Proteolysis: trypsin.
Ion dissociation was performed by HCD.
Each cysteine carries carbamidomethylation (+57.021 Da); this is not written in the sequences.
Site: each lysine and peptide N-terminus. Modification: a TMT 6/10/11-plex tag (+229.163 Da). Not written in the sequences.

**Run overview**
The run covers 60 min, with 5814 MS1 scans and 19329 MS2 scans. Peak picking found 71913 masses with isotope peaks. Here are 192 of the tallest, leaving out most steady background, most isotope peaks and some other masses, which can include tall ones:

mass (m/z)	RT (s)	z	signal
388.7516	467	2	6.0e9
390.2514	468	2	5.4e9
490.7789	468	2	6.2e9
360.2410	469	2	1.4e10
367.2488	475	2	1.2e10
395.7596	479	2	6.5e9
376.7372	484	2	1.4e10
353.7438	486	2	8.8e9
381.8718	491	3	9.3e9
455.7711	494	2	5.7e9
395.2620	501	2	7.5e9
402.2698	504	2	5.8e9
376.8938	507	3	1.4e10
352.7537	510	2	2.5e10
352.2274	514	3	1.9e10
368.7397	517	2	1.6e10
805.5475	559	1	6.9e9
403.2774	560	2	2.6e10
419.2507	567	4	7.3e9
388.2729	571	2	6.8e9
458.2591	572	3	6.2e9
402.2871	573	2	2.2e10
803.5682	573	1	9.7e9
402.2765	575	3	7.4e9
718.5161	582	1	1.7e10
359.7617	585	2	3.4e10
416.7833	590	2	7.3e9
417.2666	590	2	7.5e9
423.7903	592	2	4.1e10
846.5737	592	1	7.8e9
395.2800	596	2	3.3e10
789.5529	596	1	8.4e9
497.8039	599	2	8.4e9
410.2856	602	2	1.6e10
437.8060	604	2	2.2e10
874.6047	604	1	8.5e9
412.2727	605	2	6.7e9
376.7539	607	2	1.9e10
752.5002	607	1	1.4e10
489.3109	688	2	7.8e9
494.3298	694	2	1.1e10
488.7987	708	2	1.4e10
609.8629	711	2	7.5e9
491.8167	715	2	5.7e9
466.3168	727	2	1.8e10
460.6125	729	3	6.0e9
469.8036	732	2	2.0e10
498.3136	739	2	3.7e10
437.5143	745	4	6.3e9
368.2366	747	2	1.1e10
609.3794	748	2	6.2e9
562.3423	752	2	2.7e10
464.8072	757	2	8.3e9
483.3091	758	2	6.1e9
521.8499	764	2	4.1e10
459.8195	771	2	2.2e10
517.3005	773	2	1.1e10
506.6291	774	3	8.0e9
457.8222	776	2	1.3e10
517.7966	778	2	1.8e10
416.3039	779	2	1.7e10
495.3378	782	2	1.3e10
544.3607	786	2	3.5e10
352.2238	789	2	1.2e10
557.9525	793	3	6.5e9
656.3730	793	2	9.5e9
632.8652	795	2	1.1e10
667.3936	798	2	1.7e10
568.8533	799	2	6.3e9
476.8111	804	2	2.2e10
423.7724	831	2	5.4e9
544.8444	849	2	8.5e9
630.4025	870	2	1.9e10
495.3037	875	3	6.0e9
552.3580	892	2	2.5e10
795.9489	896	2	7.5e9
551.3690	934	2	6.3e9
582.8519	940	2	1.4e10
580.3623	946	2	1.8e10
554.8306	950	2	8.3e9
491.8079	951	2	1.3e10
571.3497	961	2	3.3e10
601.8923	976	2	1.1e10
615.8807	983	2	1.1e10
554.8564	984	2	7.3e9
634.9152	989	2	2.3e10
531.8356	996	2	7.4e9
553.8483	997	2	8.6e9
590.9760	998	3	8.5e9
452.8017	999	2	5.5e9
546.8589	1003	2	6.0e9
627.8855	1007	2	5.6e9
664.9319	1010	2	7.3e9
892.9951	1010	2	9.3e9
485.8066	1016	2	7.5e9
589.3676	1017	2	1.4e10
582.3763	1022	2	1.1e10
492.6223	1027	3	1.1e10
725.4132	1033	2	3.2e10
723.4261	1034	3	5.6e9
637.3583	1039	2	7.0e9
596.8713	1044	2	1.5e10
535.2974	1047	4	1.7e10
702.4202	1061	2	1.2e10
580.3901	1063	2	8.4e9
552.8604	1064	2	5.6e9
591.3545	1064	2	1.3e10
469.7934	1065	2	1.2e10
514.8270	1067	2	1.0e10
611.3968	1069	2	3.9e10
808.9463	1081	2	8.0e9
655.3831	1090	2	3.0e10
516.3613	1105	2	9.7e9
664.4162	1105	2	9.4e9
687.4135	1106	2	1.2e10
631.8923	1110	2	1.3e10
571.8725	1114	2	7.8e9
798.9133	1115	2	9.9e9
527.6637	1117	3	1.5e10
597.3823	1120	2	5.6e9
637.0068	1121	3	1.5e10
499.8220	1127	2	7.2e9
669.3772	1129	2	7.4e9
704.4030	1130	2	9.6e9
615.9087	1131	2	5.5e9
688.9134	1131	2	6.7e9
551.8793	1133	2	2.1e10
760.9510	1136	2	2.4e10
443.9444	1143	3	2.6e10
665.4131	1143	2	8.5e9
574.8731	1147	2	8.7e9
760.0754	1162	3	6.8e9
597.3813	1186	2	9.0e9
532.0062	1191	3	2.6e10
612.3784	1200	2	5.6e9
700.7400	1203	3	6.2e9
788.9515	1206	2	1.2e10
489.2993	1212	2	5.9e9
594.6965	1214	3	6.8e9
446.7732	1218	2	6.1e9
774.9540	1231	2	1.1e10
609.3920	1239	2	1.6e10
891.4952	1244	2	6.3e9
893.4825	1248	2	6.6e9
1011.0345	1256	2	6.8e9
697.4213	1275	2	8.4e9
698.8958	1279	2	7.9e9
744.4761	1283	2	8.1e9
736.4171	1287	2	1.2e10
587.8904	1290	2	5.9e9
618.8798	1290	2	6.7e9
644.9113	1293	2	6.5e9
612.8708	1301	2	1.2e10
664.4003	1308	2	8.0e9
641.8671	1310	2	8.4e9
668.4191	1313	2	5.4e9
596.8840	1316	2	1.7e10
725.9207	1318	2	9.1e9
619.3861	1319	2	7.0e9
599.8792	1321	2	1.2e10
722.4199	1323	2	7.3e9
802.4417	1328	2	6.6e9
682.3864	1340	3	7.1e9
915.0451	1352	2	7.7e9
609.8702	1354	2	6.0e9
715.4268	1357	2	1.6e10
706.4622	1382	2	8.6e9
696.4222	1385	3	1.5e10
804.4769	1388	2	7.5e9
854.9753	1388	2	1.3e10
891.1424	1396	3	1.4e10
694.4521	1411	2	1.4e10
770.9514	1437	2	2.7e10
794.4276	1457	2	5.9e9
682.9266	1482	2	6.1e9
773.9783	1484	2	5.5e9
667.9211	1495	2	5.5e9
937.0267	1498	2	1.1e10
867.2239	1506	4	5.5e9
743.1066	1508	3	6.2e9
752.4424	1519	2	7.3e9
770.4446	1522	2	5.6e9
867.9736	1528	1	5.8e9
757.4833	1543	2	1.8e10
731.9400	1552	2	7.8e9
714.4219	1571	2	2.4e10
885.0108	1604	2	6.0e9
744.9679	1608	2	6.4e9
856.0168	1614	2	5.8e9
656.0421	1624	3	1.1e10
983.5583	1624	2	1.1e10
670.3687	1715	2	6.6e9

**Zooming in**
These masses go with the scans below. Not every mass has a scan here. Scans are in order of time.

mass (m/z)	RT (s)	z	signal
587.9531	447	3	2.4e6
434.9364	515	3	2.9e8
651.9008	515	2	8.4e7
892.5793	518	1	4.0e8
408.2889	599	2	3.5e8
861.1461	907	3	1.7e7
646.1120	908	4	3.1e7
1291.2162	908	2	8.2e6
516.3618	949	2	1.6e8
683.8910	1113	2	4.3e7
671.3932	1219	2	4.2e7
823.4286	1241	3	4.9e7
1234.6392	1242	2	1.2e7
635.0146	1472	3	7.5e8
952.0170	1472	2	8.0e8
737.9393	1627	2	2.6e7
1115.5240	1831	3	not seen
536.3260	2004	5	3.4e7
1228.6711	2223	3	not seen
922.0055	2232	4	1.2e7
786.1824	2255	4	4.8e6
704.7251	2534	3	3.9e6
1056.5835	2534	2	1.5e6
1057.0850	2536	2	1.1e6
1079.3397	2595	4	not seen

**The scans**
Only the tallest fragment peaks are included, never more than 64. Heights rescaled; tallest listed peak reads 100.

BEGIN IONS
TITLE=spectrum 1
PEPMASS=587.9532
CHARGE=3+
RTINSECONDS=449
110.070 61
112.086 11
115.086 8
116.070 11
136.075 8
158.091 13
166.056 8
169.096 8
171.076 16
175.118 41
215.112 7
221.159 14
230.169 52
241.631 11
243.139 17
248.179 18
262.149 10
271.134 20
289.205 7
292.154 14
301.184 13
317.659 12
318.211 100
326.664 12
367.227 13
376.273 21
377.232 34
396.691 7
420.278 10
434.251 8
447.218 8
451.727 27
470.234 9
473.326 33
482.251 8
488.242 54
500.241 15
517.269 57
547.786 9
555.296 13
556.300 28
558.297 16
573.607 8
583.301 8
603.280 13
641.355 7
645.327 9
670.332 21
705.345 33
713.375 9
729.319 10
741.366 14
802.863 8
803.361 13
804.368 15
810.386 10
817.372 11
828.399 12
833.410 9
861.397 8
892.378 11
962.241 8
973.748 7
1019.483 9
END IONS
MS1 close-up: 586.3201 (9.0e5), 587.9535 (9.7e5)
Peak assignments:
Imm-H: 110.07
Imm-R-NH3: 112.09
y1-NH3: 158.09
y1: 175.12
intact tag: 230.17
b2++: 241.63
y2: 262.15
b3++: 292.15
b4-H2O++: 326.66
b1: 367.23
b2: 482.25
y5-NH3: 500.24
y5: 517.27
b3: 583.30
b4: 670.33
y7: 705.35
a5: 713.38
b5: 741.37
b6-H2O: 810.39
b6: 828.40
y8: 833.41
Possible peptides: {"HDTSASTQSTPASSR": "99%"}

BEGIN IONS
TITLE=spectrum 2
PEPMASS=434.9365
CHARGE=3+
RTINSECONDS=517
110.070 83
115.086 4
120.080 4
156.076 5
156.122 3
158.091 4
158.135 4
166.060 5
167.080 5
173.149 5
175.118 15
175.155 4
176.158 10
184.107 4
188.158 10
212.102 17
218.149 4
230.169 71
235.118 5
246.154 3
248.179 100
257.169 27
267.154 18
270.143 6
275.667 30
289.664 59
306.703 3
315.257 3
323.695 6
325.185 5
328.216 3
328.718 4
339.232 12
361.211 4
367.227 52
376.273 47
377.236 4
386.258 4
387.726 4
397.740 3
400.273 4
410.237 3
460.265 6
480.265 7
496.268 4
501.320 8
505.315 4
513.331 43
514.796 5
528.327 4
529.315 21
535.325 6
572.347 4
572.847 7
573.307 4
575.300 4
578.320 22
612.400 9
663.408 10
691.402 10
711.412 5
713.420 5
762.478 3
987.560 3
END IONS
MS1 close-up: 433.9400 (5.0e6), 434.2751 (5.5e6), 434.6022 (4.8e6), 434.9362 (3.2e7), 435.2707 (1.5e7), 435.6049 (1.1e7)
Peak assignments:
Imm-H: 110.07
internal PN-CO: 184.11
internal PN: 212.10
intact tag: 230.17
y2++: 257.17
b3++: 289.66
y3++: 306.70
internal PNL: 325.19
a1: 339.23
b1: 367.23
y1: 376.27
y2: 513.33
b3: 578.32
y3: 612.40
a4: 663.41
b4: 691.40
Possible peptides: {"HPNLVHK": "90%"}

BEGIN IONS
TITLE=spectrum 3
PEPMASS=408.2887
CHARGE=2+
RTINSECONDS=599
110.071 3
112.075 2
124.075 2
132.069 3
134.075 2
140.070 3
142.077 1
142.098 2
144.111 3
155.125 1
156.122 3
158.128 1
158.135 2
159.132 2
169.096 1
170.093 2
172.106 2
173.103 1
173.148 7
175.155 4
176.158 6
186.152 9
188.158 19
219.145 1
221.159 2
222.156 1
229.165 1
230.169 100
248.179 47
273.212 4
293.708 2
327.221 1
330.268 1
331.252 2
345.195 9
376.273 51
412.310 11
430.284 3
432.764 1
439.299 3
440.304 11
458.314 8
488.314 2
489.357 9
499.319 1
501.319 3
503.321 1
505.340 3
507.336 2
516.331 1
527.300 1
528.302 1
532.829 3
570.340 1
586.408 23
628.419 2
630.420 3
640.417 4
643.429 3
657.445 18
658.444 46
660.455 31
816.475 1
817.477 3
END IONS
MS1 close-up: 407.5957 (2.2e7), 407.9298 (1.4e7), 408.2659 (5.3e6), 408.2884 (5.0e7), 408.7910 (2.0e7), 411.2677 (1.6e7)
Peak assignments: none made
Possible peptides: no peptide assigned

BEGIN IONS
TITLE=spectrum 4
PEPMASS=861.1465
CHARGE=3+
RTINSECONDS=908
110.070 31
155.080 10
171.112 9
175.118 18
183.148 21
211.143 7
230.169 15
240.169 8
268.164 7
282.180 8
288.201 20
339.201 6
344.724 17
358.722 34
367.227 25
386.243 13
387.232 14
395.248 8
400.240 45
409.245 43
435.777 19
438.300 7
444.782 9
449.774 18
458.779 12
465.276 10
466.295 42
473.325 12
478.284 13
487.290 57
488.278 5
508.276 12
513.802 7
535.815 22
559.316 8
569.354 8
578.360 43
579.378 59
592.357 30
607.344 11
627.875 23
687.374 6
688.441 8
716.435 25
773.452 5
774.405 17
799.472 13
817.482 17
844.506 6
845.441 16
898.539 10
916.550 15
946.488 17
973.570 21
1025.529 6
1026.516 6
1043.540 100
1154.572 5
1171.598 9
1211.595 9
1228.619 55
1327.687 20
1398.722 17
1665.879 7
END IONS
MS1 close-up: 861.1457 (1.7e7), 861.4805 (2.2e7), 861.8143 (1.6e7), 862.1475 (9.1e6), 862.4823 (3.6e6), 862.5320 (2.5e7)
Peak assignments:
Imm-H: 110.07
internal GP: 155.08
internal AV: 171.11
y1: 175.12
internal PI-CO: 183.15
internal PI: 211.14
intact tag: 230.17
internal GPI: 268.16
internal PIA: 282.18
y2: 288.20
internal GPIA: 339.20
b4++: 358.72
b1: 367.23
b5-H2O++: 400.24
b5++: 409.25
a2: 438.30
b6-H2O++: 449.77
b6++: 458.78
b2: 466.30
b7-H2O++: 478.28
b7++: 487.29
y4: 488.28
b8++: 535.82
y5: 559.32
b3: 579.38
b9++: 592.36
b10++: 627.88
y6: 687.37
a4: 688.44
b4: 716.44
y7: 774.41
b5-H2O: 799.47
b5: 817.48
y8: 845.44
b6-H2O: 898.54
b6: 916.55
y9: 946.49
b7: 973.57
y10-H2O: 1025.53
y10-NH3: 1026.52
y10: 1043.54
y11-NH3: 1154.57
y11: 1171.60
y12-NH3: 1211.60
y12: 1228.62
y13: 1327.69
y14: 1398.72
y17: 1665.88
Possible peptides: {"HVIHTVGPIAVGQPTASQAAELR": "99%"}

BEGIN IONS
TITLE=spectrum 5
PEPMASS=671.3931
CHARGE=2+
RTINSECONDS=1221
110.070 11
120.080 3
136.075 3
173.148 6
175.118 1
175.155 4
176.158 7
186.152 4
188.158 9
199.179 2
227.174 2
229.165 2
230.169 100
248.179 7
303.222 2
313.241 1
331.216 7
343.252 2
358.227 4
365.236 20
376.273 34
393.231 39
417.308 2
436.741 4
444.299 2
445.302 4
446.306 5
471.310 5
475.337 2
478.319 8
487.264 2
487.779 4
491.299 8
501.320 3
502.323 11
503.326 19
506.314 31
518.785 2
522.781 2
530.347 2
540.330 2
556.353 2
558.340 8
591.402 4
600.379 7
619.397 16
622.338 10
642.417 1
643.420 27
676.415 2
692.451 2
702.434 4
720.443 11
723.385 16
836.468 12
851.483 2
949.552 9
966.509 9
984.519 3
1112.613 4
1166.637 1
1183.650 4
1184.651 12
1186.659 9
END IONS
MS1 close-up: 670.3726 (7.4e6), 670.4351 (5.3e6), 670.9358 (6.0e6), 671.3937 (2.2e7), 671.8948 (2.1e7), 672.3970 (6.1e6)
Peak assignments:
Imm-Y: 136.08
internal LL-CO: 199.18
internal LL: 227.17
intact tag: 230.17
a1: 365.24
y1: 376.27
b1: 393.23
a2: 478.32
y2: 491.30
b2: 506.31
a3: 591.40
b3: 619.40
y3: 622.34
a4: 692.45
b4-H2O: 702.43
b4: 720.44
y4: 723.39
y5: 836.47
b5: 851.48
y6: 949.55
b6: 966.51
Possible peptides: {"YLLTMDK": "99%"}

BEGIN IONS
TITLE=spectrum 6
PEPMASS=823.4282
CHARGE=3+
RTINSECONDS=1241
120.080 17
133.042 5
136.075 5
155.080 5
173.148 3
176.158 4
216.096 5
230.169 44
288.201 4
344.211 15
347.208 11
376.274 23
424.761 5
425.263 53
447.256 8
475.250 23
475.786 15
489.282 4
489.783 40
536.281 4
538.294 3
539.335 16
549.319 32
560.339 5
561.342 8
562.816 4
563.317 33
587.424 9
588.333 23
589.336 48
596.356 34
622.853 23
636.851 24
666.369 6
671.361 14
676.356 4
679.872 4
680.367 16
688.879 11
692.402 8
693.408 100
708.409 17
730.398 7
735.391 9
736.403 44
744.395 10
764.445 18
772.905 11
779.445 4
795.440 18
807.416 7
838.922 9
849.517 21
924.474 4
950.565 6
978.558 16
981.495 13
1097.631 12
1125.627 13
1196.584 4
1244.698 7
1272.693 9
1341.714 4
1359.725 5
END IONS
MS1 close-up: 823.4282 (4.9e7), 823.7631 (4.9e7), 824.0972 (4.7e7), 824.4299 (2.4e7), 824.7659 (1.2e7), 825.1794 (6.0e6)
Peak assignments:
Imm-F: 120.08
Imm-C(cam): 133.04
Imm-Y: 136.08
internal PG: 155.08
internal SQ: 216.10
intact tag: 230.17
y4++: 347.21
y1: 376.27
b3++: 425.26
b4++: 489.78
y2: 539.34
b5++: 563.32
b1: 587.42
y3: 596.36
b6++: 636.85
b7-H2O++: 671.36
b7++: 680.37
y4: 693.41
b8-H2O++: 735.39
b8++: 744.40
y5: 764.45
b9++: 772.91
b3: 849.52
y6: 924.47
a4: 950.57
b4: 978.56
y7: 981.50
a5: 1097.63
b5: 1125.63
y9: 1196.58
a6: 1244.70
b6: 1272.69
b7-H2O: 1341.71
b7: 1359.73
Possible peptides: {"KFDEFFSQGCAPGYK": "99%"}

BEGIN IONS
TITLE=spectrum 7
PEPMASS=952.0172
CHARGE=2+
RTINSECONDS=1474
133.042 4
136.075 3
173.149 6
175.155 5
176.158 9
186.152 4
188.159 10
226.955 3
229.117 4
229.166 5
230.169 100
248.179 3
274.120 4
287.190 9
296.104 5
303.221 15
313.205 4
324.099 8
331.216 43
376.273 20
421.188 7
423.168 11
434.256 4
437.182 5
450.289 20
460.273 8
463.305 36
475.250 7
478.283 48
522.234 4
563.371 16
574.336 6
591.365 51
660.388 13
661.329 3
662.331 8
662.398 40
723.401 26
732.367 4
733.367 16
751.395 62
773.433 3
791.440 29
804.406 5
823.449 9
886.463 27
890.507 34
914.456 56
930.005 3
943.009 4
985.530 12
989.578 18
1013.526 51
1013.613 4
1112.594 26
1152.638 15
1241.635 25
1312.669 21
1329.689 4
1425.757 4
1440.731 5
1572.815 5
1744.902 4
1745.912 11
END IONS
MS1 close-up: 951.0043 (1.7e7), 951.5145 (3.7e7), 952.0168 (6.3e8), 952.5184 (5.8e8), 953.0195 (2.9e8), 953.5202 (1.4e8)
Peak assignments:
Imm-C(cam): 133.04
Imm-Y: 136.08
internal VE: 229.12
intact tag: 230.17
internal LC: 274.12
internal CY-CO: 296.10
a1: 303.22
internal CY: 324.10
b1: 331.22
y1: 376.27
internal FLC: 421.19
internal CYV: 423.17
internal LCY: 437.18
a2: 450.29
b2-H2O: 460.27
y2: 463.31
b2: 478.28
internal CYVV: 522.23
a3: 563.37
y3-NH3: 574.34
b3: 591.37
y4: 662.40
a4: 723.40
b4: 751.40
y5-H2O: 773.43
y5: 791.44
a5: 886.46
y6: 890.51
b5: 914.46
precursor-H2O++: 943.01
a6: 985.53
y7: 989.58
b6: 1013.53
b7: 1112.59
y8: 1152.64
b8: 1241.64
b9: 1312.67
y10: 1425.76
b10: 1440.73
y11: 1572.82
Possible peptides: {"TFLCYVVEAQSK": "99%"}

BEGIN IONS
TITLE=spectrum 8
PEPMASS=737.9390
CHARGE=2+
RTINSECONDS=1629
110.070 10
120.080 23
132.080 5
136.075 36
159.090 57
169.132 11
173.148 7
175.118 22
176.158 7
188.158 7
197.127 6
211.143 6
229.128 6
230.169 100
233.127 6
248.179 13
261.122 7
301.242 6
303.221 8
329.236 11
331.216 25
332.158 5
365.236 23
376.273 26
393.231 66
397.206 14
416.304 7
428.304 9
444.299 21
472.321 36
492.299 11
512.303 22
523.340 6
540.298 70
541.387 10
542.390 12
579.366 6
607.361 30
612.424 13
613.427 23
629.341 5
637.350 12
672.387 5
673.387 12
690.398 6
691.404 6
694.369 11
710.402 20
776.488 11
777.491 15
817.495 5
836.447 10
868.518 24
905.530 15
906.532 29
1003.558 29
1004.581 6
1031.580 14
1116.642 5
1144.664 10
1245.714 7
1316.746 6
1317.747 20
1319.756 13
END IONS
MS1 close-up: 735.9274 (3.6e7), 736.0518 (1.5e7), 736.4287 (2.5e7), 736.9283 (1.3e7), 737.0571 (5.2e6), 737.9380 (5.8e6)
Peak assignments:
Imm-Y: 136.08
y1: 175.12
y2-NH3: 229.13
intact tag: 230.17
a1: 303.22
b1: 331.22
internal PLAD: 397.21
a2: 416.30
b2: 444.30
y4: 472.32
a3: 579.37
b3: 607.36
b5: 817.50
y8: 868.52
b7: 1003.56
y9: 1031.58
b8: 1116.64
y10: 1144.66
Possible peptides: {"TIYPLADLLAR": "99%"}

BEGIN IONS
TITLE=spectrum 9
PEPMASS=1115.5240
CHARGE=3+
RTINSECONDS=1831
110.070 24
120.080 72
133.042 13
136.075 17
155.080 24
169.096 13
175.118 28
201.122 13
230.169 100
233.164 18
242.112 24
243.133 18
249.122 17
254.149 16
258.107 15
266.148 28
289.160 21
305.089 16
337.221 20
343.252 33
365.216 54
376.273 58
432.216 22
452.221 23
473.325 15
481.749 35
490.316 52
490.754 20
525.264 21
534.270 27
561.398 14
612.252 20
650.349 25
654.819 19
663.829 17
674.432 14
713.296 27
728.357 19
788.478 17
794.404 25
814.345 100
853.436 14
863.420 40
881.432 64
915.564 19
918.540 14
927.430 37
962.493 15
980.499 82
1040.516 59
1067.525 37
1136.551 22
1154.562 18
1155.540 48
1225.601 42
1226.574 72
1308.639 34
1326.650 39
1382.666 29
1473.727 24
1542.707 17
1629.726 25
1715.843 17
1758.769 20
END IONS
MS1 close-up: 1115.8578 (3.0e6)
Peak assignments:
Imm-F: 120.08
Imm-C(cam): 133.04
Imm-Y: 136.08
y1: 175.12
intact tag: 230.17
internal LE: 243.13
internal TF: 249.12
y3: 289.16
internal CSG: 305.09
b1: 343.25
y4: 452.22
b2: 490.32
y5: 612.25
b3: 650.35
y6: 713.30
b5: 794.40
y7: 814.35
a6: 853.44
b6-H2O: 863.42
b6: 881.43
y8: 927.43
b7-H2O: 962.49
b7: 980.50
y9: 1040.52
b8: 1067.53
b9-H2O: 1136.55
b9: 1154.56
y10: 1155.54
b10: 1225.60
y11: 1226.57
b11-H2O: 1308.64
b11: 1326.65
y13: 1382.67
b12: 1473.73
y14: 1542.71
y15: 1629.73
b14: 1715.84
y16: 1758.77
Possible peptides: {"LFCSGSVSSATFLESCGVADLITTCYGGR": "99%"}

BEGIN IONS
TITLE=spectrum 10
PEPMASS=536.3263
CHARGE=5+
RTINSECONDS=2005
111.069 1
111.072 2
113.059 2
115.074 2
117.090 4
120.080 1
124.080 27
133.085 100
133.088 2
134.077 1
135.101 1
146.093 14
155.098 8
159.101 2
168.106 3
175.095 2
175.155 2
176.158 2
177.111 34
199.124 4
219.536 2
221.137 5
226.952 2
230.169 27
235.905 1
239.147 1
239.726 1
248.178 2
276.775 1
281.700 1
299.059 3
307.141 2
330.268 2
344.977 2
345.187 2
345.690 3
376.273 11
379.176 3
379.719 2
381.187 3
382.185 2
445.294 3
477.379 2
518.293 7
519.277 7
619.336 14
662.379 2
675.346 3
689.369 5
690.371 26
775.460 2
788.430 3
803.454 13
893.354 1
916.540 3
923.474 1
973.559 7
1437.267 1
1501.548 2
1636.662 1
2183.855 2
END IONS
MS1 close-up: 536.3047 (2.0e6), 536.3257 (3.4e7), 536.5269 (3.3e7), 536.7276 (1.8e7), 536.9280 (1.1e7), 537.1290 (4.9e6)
Peak assignments: none made
Possible peptides: not identified

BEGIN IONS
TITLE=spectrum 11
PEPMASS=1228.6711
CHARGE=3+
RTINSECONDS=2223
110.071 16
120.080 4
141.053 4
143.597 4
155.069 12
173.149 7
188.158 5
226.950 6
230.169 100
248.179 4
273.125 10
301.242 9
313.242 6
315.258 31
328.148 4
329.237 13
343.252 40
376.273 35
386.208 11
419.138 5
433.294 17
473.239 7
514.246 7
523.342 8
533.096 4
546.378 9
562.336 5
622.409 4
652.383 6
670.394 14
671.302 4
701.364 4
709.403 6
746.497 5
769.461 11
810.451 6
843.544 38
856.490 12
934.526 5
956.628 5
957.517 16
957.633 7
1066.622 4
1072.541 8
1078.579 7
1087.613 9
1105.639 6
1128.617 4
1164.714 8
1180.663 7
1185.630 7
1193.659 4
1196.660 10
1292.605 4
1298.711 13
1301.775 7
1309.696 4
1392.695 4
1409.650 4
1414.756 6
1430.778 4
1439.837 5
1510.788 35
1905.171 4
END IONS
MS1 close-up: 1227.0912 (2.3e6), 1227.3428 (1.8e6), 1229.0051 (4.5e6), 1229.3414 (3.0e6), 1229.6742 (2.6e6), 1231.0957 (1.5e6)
Peak assignments:
Imm-F: 120.08
intact tag: 230.17
a1: 315.26
internal PTE: 328.15
b1: 343.25
y1: 376.27
y2: 433.29
internal PTEVS: 514.25
b3-H2O: 523.34
y3: 562.34
b4-H2O: 652.38
b4: 670.39
y4: 709.40
b5: 769.46
y5: 810.45
b6: 856.49
y12++: 934.53
y6: 957.52
b8: 1066.62
y7: 1072.54
b15++: 1087.61
b9: 1180.66
y8: 1185.63
b17++: 1193.66
y9: 1298.71
y18++: 1309.70
y20++: 1414.76
y11: 1510.79
Possible peptides: {"LPTEVSPINYSLCLKPDLLDFTFEGK": "99%"}

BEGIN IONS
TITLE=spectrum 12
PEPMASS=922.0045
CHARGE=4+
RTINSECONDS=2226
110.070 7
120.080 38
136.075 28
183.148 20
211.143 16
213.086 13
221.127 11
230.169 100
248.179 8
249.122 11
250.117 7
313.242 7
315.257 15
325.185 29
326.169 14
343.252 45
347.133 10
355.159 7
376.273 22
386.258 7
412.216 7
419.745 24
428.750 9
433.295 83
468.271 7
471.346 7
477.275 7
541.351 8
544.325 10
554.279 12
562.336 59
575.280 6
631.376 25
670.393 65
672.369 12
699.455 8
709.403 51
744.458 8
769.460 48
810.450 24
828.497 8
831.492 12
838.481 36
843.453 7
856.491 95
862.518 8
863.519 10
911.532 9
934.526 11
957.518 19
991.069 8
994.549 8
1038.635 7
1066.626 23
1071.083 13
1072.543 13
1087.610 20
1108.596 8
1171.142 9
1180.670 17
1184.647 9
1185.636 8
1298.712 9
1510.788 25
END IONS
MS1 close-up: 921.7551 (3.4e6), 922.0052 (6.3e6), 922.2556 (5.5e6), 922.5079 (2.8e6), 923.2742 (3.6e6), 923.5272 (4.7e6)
Peak assignments:
Imm-F: 120.08
Imm-Y: 136.08
internal PI-CO: 183.15
internal PI: 211.14
internal PD: 213.09
internal FT-CO: 221.13
intact tag: 230.17
internal FT: 249.12
a1: 315.26
internal PIN: 325.19
internal PDL: 326.17
b1: 343.25
y1: 376.27
internal SPIN: 412.22
y2: 433.30
internal LK: 471.35
b3: 541.35
y3-H2O: 544.33
internal PDLLD: 554.28
y3: 562.34
internal PINYS: 575.28
internal CLK: 631.38
b4: 670.39
y4: 709.40
internal LCLK: 744.46
b5: 769.46
y5: 810.45
a6: 828.50
b6-H2O: 838.48
b6: 856.49
y12++: 934.53
y6: 957.52
y13++: 991.07
a8: 1038.64
b8: 1066.63
y14++: 1071.08
y7: 1072.54
b15++: 1087.61
y16++: 1171.14
b9: 1180.67
b17-H2O++: 1184.65
y8: 1185.64
y9: 1298.71
y11: 1510.79
Possible peptides: {"LPTEVSPINYSLCLKPDLLDFTFEGK at M+1": "99%"}

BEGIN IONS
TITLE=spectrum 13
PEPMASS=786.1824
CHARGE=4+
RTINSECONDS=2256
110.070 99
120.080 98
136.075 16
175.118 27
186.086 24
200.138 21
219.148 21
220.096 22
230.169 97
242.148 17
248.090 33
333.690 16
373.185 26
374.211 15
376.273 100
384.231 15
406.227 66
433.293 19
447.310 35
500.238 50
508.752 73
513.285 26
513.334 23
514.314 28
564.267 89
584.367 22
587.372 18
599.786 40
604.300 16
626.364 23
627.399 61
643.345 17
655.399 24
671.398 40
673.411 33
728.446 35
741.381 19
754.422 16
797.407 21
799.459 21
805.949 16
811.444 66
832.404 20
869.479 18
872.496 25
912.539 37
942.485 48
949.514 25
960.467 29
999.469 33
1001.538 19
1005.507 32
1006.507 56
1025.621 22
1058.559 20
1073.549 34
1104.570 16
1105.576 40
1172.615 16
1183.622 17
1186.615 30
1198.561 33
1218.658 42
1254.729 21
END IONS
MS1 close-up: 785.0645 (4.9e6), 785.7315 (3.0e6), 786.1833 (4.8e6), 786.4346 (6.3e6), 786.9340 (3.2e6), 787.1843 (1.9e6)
Peak assignments:
Imm-H: 110.07
Imm-F: 120.08
intact tag: 230.17
y1: 376.27
y2: 513.33
b3: 514.31
y3: 584.37
b4: 627.40
y4: 671.40
b5: 728.45
y5: 799.46
y12++: 805.95
b7: 872.50
y6: 912.54
b8: 1001.54
y7: 1025.62
b9: 1058.56
b10: 1186.62
y9: 1254.73
Possible peptides: {"VQGLTGSEGQVFVENITQLLQSAHK": "99%"}

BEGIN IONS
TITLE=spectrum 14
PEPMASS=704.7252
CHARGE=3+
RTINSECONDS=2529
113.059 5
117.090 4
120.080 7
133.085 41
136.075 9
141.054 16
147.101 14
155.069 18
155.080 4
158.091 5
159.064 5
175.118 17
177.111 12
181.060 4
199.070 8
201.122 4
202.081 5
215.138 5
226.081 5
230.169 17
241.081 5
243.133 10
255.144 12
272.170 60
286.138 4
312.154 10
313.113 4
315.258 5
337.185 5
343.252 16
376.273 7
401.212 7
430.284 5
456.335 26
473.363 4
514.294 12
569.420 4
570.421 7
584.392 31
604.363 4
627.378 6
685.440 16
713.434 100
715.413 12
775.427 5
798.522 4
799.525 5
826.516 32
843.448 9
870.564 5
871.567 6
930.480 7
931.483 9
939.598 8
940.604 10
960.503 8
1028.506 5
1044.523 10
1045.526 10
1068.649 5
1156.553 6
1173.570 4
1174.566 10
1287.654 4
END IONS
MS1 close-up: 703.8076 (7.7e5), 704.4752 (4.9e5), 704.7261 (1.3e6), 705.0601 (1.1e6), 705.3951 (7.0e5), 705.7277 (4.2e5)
Peak assignments:
y1-NH3: 158.09
y1: 175.12
internal SL: 201.12
internal NS: 202.08
internal EI-CO: 215.14
intact tag: 230.17
internal EI: 243.13
y2-NH3: 255.14
y2: 272.17
a1: 315.26
b1: 343.25
y3: 401.21
b2: 456.34
y4: 514.29
b3: 584.39
y5: 627.38
a4: 685.44
b4: 713.43
a5: 798.52
b5: 826.52
y7: 843.45
y8: 930.48
b6: 939.60
y9: 1044.52
y9 isotope: 1045.53
b7: 1068.65
y10-NH3: 1156.55
y10: 1173.57
Possible peptides: {"LLQEILENSESLLEPR": "99%"}

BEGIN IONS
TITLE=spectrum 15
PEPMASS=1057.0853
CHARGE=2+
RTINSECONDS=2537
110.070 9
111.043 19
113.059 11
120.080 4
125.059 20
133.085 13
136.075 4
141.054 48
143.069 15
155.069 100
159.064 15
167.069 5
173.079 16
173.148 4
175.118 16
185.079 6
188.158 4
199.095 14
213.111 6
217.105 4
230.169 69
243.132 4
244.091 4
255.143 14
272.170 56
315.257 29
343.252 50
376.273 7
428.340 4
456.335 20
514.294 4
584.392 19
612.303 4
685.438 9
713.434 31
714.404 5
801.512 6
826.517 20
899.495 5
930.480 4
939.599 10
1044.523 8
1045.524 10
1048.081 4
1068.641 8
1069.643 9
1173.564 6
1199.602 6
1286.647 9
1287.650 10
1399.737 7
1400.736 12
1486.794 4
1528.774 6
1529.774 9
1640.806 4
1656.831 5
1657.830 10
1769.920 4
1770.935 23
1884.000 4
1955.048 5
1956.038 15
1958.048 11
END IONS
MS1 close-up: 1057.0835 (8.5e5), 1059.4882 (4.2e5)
Peak assignments:
y1: 175.12
intact tag: 230.17
y2-NH3: 255.14
y2: 272.17
a1: 315.26
b1: 343.25
a2: 428.34
b2: 456.34
y4: 514.29
b3: 584.39
a4: 685.44
b4: 713.43
y6: 714.40
b5: 826.52
y8: 930.48
b6: 939.60
y9: 1044.52
y9 isotope: 1045.52
b7: 1068.64
b7 isotope: 1069.64
y10: 1173.56
y11: 1286.65
y11 isotope: 1287.65
y12: 1399.74
y12 isotope: 1400.74
y13: 1528.77
y13 isotope: 1529.77
y14: 1656.83
y14 isotope: 1657.83
y15: 1769.92
y15 isotope: 1770.94
Possible peptides: {"LLQEILENSESLLEPR at M+1": "99%"}

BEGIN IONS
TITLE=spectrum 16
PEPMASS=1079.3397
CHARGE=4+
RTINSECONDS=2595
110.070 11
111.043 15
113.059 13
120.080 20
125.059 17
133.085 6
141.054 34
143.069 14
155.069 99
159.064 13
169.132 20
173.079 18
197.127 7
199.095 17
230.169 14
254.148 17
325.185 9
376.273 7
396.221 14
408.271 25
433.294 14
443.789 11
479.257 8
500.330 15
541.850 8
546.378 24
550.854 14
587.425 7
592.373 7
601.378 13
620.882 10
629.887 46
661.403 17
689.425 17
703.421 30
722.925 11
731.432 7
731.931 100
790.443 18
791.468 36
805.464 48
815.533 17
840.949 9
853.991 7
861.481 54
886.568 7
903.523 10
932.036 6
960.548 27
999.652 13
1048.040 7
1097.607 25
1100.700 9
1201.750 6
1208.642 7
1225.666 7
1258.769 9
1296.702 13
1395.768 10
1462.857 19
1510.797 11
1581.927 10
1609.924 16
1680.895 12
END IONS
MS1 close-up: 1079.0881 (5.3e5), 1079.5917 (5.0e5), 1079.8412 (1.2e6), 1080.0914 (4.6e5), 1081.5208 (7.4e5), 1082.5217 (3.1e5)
Peak assignments:
Imm-H: 110.07
Imm-F: 120.08
internal PV-CO: 169.13
internal PV: 197.13
intact tag: 230.17
internal PVG: 254.15
internal PVGA: 325.19
y1: 376.27
internal PVGAA: 396.22
b3++: 408.27
y2: 433.29
b4++: 443.79
b5++: 500.33
b6-H2O++: 541.85
y3: 546.38
b6++: 550.85
b1: 587.43
b7-H2O++: 592.37
b7++: 601.38
b8-H2O++: 620.88
b8++: 629.89
y4: 661.40
b9++: 703.42
b10-H2O++: 722.93
b10++: 731.93
y5: 790.44
b11++: 805.46
b3: 815.53
y14++: 840.95
b12++: 853.99
y6: 861.48
b4: 886.57
b13++: 903.52
b14++: 932.04
y7: 960.55
b5: 999.65
y18++: 1048.04
y8: 1097.61
b6: 1100.70
b7: 1201.75
y9-NH3: 1208.64
y9: 1225.67
b8: 1258.77
y10: 1296.70
y11: 1395.77
b10: 1462.86
y12: 1510.80
a11: 1581.93
b11: 1609.92
y14: 1680.90
Possible peptides: {"KLDALTTGFGFPVGAATLADEVGIDVAQHVAEDLGK at M+1": "99%"}

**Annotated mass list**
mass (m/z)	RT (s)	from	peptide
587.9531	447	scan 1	HDTSASTQSTPASSR
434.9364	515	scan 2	HPNLVHK
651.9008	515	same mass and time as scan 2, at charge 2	HPNLVHK
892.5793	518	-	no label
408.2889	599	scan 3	no label
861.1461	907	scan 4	HVIHTVGPIAVGQPTASQAAELR
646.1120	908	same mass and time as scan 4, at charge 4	HVIHTVGPIAVGQPTASQAAELR
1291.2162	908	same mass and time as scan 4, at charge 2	HVIHTVGPIAVGQPTASQAAELR
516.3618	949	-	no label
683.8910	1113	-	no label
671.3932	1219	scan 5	YLLTMDK
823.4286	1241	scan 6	KFDEFFSQGCAPGYK
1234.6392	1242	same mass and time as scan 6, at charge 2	KFDEFFSQGCAPGYK
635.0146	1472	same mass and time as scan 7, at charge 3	TFLCYVVEAQSK
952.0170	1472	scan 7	TFLCYVVEAQSK
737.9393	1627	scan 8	TIYPLADLLAR
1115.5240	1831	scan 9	LFCSGSVSSATFLESCGVADLITTCYGGR
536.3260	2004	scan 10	no label
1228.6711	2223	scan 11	LPTEVSPINYSLCLKPDLLDFTFEGK
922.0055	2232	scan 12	LPTEVSPINYSLCLKPDLLDFTFEGK at M+1
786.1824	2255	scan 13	VQGLTGSEGQVFVENITQLLQSAHK
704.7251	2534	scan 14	LLQEILENSESLLEPR
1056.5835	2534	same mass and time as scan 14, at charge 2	LLQEILENSESLLEPR
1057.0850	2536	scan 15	LLQEILENSESLLEPR at M+1
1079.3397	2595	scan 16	KLDALTTGFGFPVGAATLADEVGIDVAQHVAEDLGK at M+1